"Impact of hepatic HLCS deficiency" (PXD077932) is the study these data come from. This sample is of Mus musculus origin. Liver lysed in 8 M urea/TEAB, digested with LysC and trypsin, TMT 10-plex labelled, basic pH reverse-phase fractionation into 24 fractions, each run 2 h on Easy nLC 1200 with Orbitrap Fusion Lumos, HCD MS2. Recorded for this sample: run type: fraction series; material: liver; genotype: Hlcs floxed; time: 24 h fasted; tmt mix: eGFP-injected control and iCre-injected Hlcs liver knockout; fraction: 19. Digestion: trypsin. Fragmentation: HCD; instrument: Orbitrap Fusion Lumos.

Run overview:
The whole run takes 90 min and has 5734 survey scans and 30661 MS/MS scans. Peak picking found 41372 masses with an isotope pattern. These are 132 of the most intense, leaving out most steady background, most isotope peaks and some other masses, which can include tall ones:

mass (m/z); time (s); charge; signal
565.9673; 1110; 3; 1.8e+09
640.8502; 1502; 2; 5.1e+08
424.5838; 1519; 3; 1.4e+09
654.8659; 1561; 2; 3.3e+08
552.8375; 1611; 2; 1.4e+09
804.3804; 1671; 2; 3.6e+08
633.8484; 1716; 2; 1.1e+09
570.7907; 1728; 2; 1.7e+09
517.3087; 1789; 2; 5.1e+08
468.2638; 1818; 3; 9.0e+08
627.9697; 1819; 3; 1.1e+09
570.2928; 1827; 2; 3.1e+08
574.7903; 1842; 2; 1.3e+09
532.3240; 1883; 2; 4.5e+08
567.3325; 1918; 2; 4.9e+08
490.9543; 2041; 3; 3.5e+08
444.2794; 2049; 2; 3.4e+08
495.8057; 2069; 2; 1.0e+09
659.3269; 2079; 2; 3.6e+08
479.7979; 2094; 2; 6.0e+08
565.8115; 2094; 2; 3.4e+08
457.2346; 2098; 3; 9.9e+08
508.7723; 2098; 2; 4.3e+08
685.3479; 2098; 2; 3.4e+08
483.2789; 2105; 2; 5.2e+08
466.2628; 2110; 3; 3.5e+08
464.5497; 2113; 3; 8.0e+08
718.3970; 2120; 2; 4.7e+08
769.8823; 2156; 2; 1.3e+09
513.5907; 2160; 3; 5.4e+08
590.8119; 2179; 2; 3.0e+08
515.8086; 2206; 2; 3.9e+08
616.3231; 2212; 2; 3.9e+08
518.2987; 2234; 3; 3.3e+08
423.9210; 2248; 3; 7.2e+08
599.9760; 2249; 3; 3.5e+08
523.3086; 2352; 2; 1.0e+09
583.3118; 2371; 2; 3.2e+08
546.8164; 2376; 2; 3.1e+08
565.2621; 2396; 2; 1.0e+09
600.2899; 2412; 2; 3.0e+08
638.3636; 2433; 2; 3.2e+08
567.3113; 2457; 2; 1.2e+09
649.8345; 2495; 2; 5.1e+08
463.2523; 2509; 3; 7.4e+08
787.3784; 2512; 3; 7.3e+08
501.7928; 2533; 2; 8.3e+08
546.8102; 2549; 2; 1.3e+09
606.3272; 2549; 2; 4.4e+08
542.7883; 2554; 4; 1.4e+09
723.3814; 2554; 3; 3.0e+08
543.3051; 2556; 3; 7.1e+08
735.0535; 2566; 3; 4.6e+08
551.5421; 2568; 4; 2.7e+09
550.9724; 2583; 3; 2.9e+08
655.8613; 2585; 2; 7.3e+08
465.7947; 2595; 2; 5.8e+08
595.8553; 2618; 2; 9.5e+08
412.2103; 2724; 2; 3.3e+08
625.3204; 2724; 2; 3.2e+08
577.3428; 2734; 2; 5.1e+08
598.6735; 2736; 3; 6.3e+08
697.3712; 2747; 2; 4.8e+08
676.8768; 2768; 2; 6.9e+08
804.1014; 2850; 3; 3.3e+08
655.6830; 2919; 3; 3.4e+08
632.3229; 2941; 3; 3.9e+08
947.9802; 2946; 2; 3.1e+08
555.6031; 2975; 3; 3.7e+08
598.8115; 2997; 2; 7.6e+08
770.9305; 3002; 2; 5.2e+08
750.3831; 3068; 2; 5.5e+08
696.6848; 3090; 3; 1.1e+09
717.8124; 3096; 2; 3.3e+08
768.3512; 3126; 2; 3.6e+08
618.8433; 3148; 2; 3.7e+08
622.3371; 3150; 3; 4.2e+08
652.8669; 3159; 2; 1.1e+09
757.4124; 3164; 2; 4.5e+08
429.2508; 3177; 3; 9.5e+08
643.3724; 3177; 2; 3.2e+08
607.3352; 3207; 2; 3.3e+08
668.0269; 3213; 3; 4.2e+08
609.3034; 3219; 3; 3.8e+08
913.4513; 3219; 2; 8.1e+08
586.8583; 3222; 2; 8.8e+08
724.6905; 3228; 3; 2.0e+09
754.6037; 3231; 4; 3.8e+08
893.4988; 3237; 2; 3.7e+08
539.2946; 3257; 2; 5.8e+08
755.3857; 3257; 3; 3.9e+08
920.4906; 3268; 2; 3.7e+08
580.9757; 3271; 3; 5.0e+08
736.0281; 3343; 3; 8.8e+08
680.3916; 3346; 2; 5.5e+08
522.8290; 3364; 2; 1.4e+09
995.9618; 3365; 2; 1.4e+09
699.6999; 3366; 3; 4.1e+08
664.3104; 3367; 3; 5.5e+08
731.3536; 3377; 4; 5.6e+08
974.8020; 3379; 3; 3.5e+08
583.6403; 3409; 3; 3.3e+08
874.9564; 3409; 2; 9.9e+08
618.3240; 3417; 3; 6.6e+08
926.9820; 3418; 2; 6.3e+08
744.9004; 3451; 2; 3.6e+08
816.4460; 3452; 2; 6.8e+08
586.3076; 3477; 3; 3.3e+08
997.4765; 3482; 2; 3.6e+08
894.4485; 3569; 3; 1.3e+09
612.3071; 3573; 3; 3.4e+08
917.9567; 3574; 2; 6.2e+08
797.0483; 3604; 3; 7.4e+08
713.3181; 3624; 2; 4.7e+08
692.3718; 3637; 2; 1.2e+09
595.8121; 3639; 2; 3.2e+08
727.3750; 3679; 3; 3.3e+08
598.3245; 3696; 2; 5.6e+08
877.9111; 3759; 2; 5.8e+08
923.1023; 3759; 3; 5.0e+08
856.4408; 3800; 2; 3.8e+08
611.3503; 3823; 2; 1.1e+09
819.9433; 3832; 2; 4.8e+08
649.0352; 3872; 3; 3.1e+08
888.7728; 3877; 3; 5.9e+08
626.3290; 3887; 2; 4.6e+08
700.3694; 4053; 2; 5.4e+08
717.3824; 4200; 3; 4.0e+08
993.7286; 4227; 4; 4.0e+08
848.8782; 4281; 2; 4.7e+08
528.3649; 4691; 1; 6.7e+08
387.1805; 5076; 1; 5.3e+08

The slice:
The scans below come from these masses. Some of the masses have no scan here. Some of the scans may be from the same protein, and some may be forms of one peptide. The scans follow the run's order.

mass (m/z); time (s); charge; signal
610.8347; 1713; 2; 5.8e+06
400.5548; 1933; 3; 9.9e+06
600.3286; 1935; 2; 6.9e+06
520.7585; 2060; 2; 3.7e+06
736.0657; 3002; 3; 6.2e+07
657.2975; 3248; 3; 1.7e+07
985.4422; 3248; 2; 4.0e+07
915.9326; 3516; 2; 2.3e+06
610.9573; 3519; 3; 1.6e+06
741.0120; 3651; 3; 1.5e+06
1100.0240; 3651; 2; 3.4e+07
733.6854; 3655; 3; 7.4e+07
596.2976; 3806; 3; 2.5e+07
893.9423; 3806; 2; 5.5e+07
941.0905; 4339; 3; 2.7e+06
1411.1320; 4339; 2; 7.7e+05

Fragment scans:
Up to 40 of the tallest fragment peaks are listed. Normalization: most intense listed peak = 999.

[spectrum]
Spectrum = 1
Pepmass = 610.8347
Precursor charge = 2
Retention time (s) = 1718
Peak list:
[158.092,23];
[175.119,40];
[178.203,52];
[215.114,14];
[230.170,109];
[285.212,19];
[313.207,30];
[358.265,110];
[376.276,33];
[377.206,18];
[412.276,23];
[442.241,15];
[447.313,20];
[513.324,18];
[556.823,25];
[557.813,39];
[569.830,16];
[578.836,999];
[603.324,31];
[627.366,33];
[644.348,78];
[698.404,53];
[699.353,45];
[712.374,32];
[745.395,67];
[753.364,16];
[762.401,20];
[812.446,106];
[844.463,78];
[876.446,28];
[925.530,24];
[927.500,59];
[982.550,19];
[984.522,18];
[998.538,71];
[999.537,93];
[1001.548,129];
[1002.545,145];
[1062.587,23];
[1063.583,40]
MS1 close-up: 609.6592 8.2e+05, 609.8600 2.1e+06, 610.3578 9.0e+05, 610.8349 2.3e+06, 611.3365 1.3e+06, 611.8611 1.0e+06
Candidates, best first:
1) (tmt)-M(ox)VTGGANLGR (0.90)
Source protein: Small ribosomal subunit protein eS4 (Rps4x, P62702)
Identified fragments: 175.119 = y1+ | 644.348 = y7+ | 745.395 = y8+ | 844.463 = y9+ | 377.206 = b1+ | 762.401 = b6+ | 876.446 = b7+ | 158.092 = y1-NH3+ | 215.114 = y2-NH3+ | 442.241 = y4-NH3+ | 412.276 = b2-CH4SO+ | 513.324 = b3-CH4SO+ | 627.366 = b5-CH4SO+ | 698.404 = b6-CH4SO+ | 812.446 = b7-CH4SO+ | 925.530 = b8-CH4SO+ | 982.550 = b9-CH4SO+ | 578.836 = prec-CH4SO++ | 230.170 = whole tag

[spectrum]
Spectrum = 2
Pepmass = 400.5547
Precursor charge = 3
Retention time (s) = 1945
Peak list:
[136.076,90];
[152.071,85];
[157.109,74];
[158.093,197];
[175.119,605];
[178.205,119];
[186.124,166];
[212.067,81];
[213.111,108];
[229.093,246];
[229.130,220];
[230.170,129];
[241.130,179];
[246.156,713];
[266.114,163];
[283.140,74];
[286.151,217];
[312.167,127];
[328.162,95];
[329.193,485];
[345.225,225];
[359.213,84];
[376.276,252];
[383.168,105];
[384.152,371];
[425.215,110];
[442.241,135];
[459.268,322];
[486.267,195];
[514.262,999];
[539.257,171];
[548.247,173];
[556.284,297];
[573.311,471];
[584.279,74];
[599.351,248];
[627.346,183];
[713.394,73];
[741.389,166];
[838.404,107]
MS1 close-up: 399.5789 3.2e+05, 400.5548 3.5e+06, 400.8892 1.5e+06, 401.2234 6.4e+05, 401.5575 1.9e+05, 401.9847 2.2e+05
Candidates, best first:
1) REDLLNNVAR (0.99)
Source protein: 4-aminobutyrate aminotransferase, mitochondrial (Abat, P61922)
Identified fragments: 175.119 = y1+ | 246.156 = y2+ | 345.225 = y3+ | 459.268 = y4+ | 573.311 = y5+ | 286.151 = b2+ | 514.262 = b4+ | 627.346 = b5+ | 741.389 = b6+ | 157.109 = y1-H2O+ | 158.093 = y1-NH3+ | 229.130 = y2-NH3+ | 442.241 = y4-NH3+ | 556.284 = y5-NH3+ | 383.168 = b3-H2O+ | 384.152 = b3-NH3+ | 838.404 = b7-NH3+ | 486.267 = a4+ | 599.351 = a5+ | 713.394 = a6+ | 229.093 = internal-NN | 328.162 = internal-NNV

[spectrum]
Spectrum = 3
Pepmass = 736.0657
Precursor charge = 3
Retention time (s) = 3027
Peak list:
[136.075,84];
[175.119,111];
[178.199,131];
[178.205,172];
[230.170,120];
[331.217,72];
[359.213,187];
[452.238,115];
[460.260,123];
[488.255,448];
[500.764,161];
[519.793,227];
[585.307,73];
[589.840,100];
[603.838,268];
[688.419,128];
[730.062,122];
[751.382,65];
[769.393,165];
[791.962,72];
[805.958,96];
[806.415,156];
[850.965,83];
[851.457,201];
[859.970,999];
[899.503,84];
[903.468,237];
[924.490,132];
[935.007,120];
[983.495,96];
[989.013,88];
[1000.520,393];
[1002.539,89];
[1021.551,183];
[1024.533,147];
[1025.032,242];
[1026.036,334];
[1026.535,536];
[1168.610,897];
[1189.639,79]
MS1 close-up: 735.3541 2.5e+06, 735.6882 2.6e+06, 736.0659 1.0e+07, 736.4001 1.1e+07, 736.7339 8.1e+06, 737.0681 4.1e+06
Candidates, best first:
1) (tmt)-EEPPSLRPAPPPISGGGYR (0.99)
Source protein: Fibrinogen beta chain (Fgb, Q8K0E8)
Identified fragments: 175.119 = y1+ | 806.415 = y8+ | 903.468 = y9+ | 452.238 = y9++ | 1000.520 = y10+ | 500.764 = y10++ | 1168.610 = y12+ | 859.970 = y17++ | 924.490 = y18++ | 359.213 = b1+ | 488.255 = b2+ | 585.307 = b3+ | 769.393 = b5+ | 519.793 = b7++ | 603.838 = b9++ | 805.958 = b13++ | 935.007 = b17++ | 983.495 = y10-NH3+ | 850.965 = y17-H2O++ | 851.457 = y17-NH3++ | 751.382 = b5-H2O+ | 1021.551 = b7-NH3+ | 1189.639 = b9-NH3+ | 331.217 = a1+ | 460.260 = a2+ | 730.062 = prec-H2O+++ | 136.075 = immonium Y | 230.170 = whole tag

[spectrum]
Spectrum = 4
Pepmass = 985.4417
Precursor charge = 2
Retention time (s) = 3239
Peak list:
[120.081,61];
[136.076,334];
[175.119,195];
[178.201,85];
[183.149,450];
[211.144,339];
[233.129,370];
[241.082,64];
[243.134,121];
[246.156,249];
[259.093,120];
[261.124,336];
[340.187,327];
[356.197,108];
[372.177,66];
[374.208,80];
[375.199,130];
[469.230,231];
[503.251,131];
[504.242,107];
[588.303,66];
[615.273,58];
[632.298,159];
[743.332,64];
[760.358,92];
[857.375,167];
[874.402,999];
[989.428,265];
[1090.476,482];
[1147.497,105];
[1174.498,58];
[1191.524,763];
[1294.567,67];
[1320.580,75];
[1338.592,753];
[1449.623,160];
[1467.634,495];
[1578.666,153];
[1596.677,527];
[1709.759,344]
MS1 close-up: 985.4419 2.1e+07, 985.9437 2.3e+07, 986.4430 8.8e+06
Candidates, best first:
1) YPLEEFTTDNQQEEAR (0.99)
Source protein: 4-aminobutyrate aminotransferase, mitochondrial (Abat, P61922)
Identified fragments: 175.119 = y1+ | 246.156 = y2+ | 375.199 = y3+ | 504.242 = y4+ | 760.358 = y6+ | 874.402 = y7+ | 989.428 = y8+ | 1090.476 = y9+ | 1191.524 = y10+ | 1467.634 = y12+ | 1596.677 = y13+ | 1709.759 = y14+ | 261.124 = b2+ | 374.208 = b3+ | 503.251 = b4+ | 632.298 = b5+ | 1338.592 = b11+ | 615.273 = y5-NH3+ | 743.332 = y6-NH3+ | 857.375 = y7-NH3+ | 1174.498 = y10-NH3+ | 356.197 = b3-H2O+ | 1320.580 = b11-H2O+ | 1449.623 = b12-NH3+ | 1578.666 = b13-NH3+ | 233.129 = a2+ | 183.149 = internal-PL-CO | 211.144 = internal-PL | 241.082 = internal-EE-H2O | 243.134 = internal-LE | 259.093 = internal-EE | 340.187 = internal-PLE | 372.177 = internal-LEE | 469.230 = internal-PLEE | 120.081 = immonium F | 136.076 = immonium Y

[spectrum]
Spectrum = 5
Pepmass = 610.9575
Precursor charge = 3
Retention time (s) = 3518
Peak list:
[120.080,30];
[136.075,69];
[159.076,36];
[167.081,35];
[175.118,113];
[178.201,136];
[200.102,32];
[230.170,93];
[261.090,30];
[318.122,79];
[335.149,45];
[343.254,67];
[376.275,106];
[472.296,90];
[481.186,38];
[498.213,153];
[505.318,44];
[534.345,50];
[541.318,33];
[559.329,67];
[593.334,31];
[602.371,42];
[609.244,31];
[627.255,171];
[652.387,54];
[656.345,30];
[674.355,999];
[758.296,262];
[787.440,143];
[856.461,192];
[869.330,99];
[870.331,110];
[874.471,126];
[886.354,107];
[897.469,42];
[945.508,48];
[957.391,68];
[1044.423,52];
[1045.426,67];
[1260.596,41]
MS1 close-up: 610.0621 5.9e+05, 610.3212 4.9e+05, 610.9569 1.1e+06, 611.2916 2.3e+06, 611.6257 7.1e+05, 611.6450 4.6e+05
Candidates, best first:
1) (tmt)-LESDISAQMEYC(cam)R (0.99)
Source protein: Fibrinogen beta chain (Fgb, Q8K0E8)
Identified fragments: 175.118 = y1+ | 335.149 = y2+ | 498.213 = y3+ | 627.255 = y4+ | 758.296 = y5+ | 886.354 = y6+ | 957.391 = y7+ | 1044.423 = y8+ | 343.254 = b1+ | 472.296 = b2+ | 559.329 = b3+ | 674.355 = b4+ | 787.440 = b5+ | 874.471 = b6+ | 945.508 = b7+ | 318.122 = y2-NH3+ | 481.186 = y3-NH3+ | 609.244 = y4-H2O+ | 869.330 = y6-NH3+ | 541.318 = b3-H2O+ | 656.345 = b4-H2O+ | 856.461 = b6-H2O+ | 159.076 = internal-SA | 200.102 = internal-AQ | 261.090 = internal-ME | 136.075 = immonium Y | 230.170 = whole tag | 870.331 = y6-NH3+ 13C | 1045.426 = y8+ 13C

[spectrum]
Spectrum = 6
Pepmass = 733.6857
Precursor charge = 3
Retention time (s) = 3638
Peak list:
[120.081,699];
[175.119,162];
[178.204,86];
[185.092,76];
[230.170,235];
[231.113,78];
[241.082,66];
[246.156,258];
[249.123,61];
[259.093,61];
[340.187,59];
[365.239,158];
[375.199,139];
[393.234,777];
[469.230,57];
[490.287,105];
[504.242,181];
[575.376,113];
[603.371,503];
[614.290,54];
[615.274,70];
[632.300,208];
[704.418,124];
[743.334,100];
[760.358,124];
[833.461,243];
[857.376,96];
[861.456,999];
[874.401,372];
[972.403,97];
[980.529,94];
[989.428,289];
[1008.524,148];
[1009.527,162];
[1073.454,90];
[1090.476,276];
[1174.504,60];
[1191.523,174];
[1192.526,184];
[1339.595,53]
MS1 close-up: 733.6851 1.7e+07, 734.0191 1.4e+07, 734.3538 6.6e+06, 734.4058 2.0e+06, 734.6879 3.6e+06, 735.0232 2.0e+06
Compared with scan 4, this peptide measures about 229.17 Da heavier. The peaks in common include scan 4's y2+, y3+, y4+, y6+, y7+, y8+, y9+ and y10+. Shifted by that mass: that scan's b2+ to 490.287, b3+ to 603.371, b5+ to 861.456.
Candidates, best first:
1) (tmt)-YPLEEFTTDNQQEEAR (0.99)
Source protein: 4-aminobutyrate aminotransferase, mitochondrial (Abat, P61922)
Identified fragments: 175.119 = y1+ | 246.156 = y2+ | 375.199 = y3+ | 504.242 = y4+ | 632.300 = y5+ | 760.358 = y6+ | 874.401 = y7+ | 989.428 = y8+ | 1090.476 = y9+ | 1191.523 = y10+ | 393.234 = b1+ | 490.287 = b2+ | 603.371 = b3+ | 861.456 = b5+ | 1008.524 = b6+ | 614.290 = y5-H2O+ | 615.274 = y5-NH3+ | 743.334 = y6-NH3+ | 857.376 = y7-NH3+ | 972.403 = y8-NH3+ | 1073.454 = y9-NH3+ | 1174.504 = y10-NH3+ | 365.239 = a1+ | 575.376 = a3+ | 833.461 = a5+ | 980.529 = a6+ | 231.113 = internal-FT-H2O | 241.082 = internal-EE-H2O | 249.123 = internal-FT | 259.093 = internal-EE | 340.187 = internal-PLE | 469.230 = internal-PLEE | 120.081 = immonium F | 230.170 = whole tag | 1009.527 = b6+ 13C | 1192.526 = y10+ 13C

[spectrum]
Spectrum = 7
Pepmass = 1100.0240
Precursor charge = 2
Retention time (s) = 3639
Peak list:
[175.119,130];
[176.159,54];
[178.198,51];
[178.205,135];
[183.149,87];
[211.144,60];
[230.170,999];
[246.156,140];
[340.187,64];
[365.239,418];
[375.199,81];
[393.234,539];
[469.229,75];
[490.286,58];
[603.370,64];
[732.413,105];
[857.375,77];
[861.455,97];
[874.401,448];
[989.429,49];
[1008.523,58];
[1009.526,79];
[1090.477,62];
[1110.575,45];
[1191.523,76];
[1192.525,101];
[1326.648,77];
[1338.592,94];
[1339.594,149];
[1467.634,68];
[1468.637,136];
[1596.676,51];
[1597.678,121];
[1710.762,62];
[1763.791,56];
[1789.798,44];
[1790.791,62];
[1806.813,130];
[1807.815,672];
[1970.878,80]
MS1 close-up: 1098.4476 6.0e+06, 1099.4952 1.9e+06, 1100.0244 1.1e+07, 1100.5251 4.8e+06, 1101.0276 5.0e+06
The same neutral mass as scan 6, in a different charge state and at about the same time. Recurring here: that scan's b6+, y1+, y2+, y3+, y7+, y8+, y9+ and y10+.
Candidates, best first:
1) (tmt)-YPLEEFTTDNQQEEAR (0.99)
Source protein: 4-aminobutyrate aminotransferase, mitochondrial (Abat, P61922)
Identified fragments: 175.119 = y1+ | 246.156 = y2+ | 375.199 = y3+ | 874.401 = y7+ | 989.429 = y8+ | 1090.477 = y9+ | 1191.523 = y10+ | 1338.592 = y11+ | 1467.634 = y12+ | 1596.676 = y13+ | 1806.813 = y15+ | 393.234 = b1+ | 490.286 = b2+ | 603.370 = b3+ | 732.413 = b4+ | 861.455 = b5+ | 1008.523 = b6+ | 857.375 = y7-NH3+ | 1789.798 = y15-NH3+ | 1807.815 = b13-NH3+ | 365.239 = a1+ | 183.149 = internal-PL-CO | 211.144 = internal-PL | 340.187 = internal-PLE | 469.229 = internal-PLEE | 230.170 = whole tag | 1192.525 = y10+ 13C | 1339.594 = y11+ 13C | 1790.791 = y15-NH3+ 13C

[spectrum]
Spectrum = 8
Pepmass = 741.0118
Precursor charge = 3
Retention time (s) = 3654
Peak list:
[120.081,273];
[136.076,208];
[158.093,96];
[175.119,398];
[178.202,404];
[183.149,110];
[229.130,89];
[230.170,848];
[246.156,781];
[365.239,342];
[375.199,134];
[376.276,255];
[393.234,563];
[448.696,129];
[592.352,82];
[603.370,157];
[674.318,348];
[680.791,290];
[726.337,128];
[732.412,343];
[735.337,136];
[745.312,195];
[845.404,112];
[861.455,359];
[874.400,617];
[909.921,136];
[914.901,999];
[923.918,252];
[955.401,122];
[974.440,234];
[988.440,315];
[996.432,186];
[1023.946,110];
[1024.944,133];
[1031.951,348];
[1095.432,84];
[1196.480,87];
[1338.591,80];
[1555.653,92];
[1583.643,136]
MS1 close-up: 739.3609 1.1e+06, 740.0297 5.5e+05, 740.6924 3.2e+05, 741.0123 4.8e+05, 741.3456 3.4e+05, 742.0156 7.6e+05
Against scan 6, this peptide measures about 21.98 Da heavier. Shared peaks include that scan's b1+, b3+, b5+, y1+, y2+, y3+ and y7+.
Candidates, best first:
1) (tmt)-YPLEEFTTDNQQEEAR, carrying a sodium ion in place of a proton (+21.982 Da) at an undetermined site (0.90)
Source protein: 4-aminobutyrate aminotransferase, mitochondrial (Abat, P61922)
Identified fragments: 175.119 = y1+ | 246.156 = y2+ | 375.199 = y3+ | 874.400 = y7+ | 680.791 = y11++ | 745.312 = y12++ | 914.901 = y15++ | 393.234 = b1+ | 603.370 = b3+ | 732.412 = b4+ | 861.455 = b5+ | 158.093 = y1-NH3+ | 229.130 = y2-NH3+ | 1095.432 = y9-NH3+ | 1196.480 = y10-NH3+ | 365.239 = a1+ | 735.337 = prec-NH3+++ | 120.081 = immonium F | 136.076 = immonium Y | 230.170 = whole tag

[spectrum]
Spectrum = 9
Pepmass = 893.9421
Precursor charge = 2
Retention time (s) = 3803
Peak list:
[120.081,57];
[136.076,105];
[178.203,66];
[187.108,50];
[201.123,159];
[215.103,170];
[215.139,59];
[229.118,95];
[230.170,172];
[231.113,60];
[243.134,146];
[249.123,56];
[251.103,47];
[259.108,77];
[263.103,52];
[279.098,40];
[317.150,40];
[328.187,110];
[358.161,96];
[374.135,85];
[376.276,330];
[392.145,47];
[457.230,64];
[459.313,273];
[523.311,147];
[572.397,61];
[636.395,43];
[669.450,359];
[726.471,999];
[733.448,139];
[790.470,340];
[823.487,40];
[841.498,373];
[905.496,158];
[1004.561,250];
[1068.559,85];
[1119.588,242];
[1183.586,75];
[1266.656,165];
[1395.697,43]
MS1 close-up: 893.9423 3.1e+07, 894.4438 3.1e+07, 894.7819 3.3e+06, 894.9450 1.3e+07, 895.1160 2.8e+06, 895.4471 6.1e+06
Candidates, best first:
1) VDIEFDYDGPLM(ox)K(tmt) (0.99)
Source protein: 4-aminobutyrate aminotransferase, mitochondrial (Abat, P61922)
Identified fragments: 376.276 = y1+ | 523.311 = y2+ | 636.395 = y3+ | 733.448 = y4+ | 790.470 = y5+ | 905.496 = y6+ | 1068.559 = y7+ | 1183.586 = y8+ | 215.103 = b2+ | 328.187 = b3+ | 457.230 = b4+ | 459.313 = y2-CH4SO+ | 572.397 = y3-CH4SO+ | 669.450 = y4-CH4SO+ | 726.471 = y5-CH4SO+ | 841.498 = y6-CH4SO+ | 1004.561 = y7-CH4SO+ | 1119.588 = y8-CH4SO+ | 1266.656 = y9-CH4SO+ | 1395.697 = y10-CH4SO+ | 187.108 = a2+ | 358.161 = internal-DIE | 374.135 = internal-EFD-H2O | 392.145 = internal-EFD | 120.081 = immonium F | 136.076 = immonium Y | 230.170 = whole tag

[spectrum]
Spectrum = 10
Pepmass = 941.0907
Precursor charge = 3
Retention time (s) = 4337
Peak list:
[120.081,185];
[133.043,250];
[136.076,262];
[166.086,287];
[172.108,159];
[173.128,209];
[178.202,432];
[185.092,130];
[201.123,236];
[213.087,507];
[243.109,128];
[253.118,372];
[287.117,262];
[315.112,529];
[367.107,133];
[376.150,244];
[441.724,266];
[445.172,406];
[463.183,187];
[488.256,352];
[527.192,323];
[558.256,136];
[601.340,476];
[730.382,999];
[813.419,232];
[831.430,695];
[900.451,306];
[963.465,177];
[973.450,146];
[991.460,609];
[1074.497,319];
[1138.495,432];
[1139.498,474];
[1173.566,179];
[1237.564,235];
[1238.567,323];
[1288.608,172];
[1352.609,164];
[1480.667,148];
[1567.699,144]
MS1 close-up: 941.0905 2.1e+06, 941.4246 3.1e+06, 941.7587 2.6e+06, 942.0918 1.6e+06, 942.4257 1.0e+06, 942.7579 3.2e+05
Candidates, best first:
1) (tmt)-EELETC(cam)M(ox)VNQSPGC(cam)PDYSILSF (0.90)
Source protein: 4-aminobutyrate aminotransferase, mitochondrial (Abat, P61922)
Identified fragments: 166.086 = y1+ | 253.118 = y2+ | 488.256 = b2+ | 601.340 = b3+ | 730.382 = b4+ | 831.430 = b5+ | 991.460 = b6+ | 1138.495 = b7+ | 1237.564 = b8+ | 813.419 = b5-H2O+ | 973.450 = b6-H2O+ | 1074.497 = b7-CH4SO+ | 1173.566 = b8-CH4SO+ | 963.465 = a6+ | 173.128 = internal-SI-CO | 185.092 = internal-SP | 201.123 = internal-SI | 213.087 = internal-PD | 243.109 = internal-NQ | 315.112 = internal-PGC(cam) | 376.150 = internal-PDY | 463.183 = internal-PDYS | 527.192 = internal-PGC(cam)PD | 120.081 = immonium F | 133.043 = immonium C(cam) | 136.076 = immonium Y | 1139.498 = b7+ 13C | 1238.567 = b8+ 13C

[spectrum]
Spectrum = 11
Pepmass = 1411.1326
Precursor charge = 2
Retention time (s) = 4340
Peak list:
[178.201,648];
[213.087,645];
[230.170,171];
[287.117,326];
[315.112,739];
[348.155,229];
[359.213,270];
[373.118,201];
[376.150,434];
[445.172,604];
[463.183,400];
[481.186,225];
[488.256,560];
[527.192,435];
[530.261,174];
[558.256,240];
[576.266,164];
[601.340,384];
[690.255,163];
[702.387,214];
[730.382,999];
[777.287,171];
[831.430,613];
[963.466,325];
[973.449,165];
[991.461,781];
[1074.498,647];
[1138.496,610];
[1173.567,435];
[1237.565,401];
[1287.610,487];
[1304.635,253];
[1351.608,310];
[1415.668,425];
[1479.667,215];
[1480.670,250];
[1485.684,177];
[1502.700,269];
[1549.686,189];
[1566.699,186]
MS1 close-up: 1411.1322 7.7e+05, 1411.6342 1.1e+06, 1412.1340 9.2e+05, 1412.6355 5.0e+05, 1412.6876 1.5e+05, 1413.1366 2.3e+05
The same neutral mass as scan 10, at another charge and at about the same time. Shared peaks include that scan's b2+, b3+, b4+, b5+, b6+, b7+ and b8+.
Candidates, best first:
1) (tmt)-EELETC(cam)M(ox)VNQSPGC(cam)PDYSILSF (0.99)
Source protein: 4-aminobutyrate aminotransferase, mitochondrial (Abat, P61922)
Identified fragments: 359.213 = b1+ | 488.256 = b2+ | 601.340 = b3+ | 730.382 = b4+ | 831.430 = b5+ | 991.461 = b6+ | 1138.496 = b7+ | 1237.565 = b8+ | 1351.608 = b9+ | 1479.667 = b10+ | 1566.699 = b11+ | 973.449 = b6-H2O+ | 1074.498 = b7-CH4SO+ | 1173.567 = b8-CH4SO+ | 1287.610 = b9-CH4SO+ | 1415.668 = b10-CH4SO+ | 1502.700 = b11-CH4SO+ | 1549.686 = b11-NH3+ | 702.387 = a4+ | 963.466 = a6+ | 315.112 = internal-PGC(cam) | 373.118 = internal-C(cam)PD | 376.150 = internal-PDY | 463.183 = internal-PDYS | 527.192 = internal-PGC(cam)PD | 576.266 = internal-PDYSI | 690.255 = internal-PGC(cam)PDY | 230.170 = whole tag | 1480.670 = b10+ 13C

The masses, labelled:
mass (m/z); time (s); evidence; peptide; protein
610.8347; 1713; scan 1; (tmt)-M(ox)VTGGANLGR; Rps4x
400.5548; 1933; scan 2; REDLLNNVAR; Abat
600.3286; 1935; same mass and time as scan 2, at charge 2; REDLLNNVAR; Abat
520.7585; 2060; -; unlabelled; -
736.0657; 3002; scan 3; (tmt)-EEPPSLRPAPPPISGGGYR; Fgb
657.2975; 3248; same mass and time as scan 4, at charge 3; YPLEEFTTDNQQEEAR; Abat
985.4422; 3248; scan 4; YPLEEFTTDNQQEEAR; Abat
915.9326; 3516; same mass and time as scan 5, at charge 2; (tmt)-LESDISAQMEYC(cam)R; Fgb
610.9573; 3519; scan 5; (tmt)-LESDISAQMEYC(cam)R; Fgb
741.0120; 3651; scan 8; (tmt)-YPLEEFTTDNQQEEAR, carrying a sodium ion in place of a proton (+21.982 Da) at an undetermined site; Abat
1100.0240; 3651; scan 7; (tmt)-YPLEEFTTDNQQEEAR; Abat
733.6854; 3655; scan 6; (tmt)-YPLEEFTTDNQQEEAR; Abat
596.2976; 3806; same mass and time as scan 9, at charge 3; VDIEFDYDGPLM(ox)K(tmt); Abat
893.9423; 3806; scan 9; VDIEFDYDGPLM(ox)K(tmt); Abat
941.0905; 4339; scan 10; (tmt)-EELETC(cam)M(ox)VNQSPGC(cam)PDYSILSF; Abat
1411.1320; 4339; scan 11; (tmt)-EELETC(cam)M(ox)VNQSPGC(cam)PDYSILSF; Abat

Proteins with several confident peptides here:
- Scans 2, 4, 6, 7, 8, 9, 10 and 11: 4 peptides of 4-aminobutyrate aminotransferase, mitochondrial (Abat, P61922). These scans cover residues 35-47, 192-213, 253-268 and 401-410 of its 500 residues.
- Scans 3 and 5: 2 peptides of Fibrinogen beta chain (Fgb, Q8K0E8). These scans cover residues 44-62 and 202-214 of its 481 residues.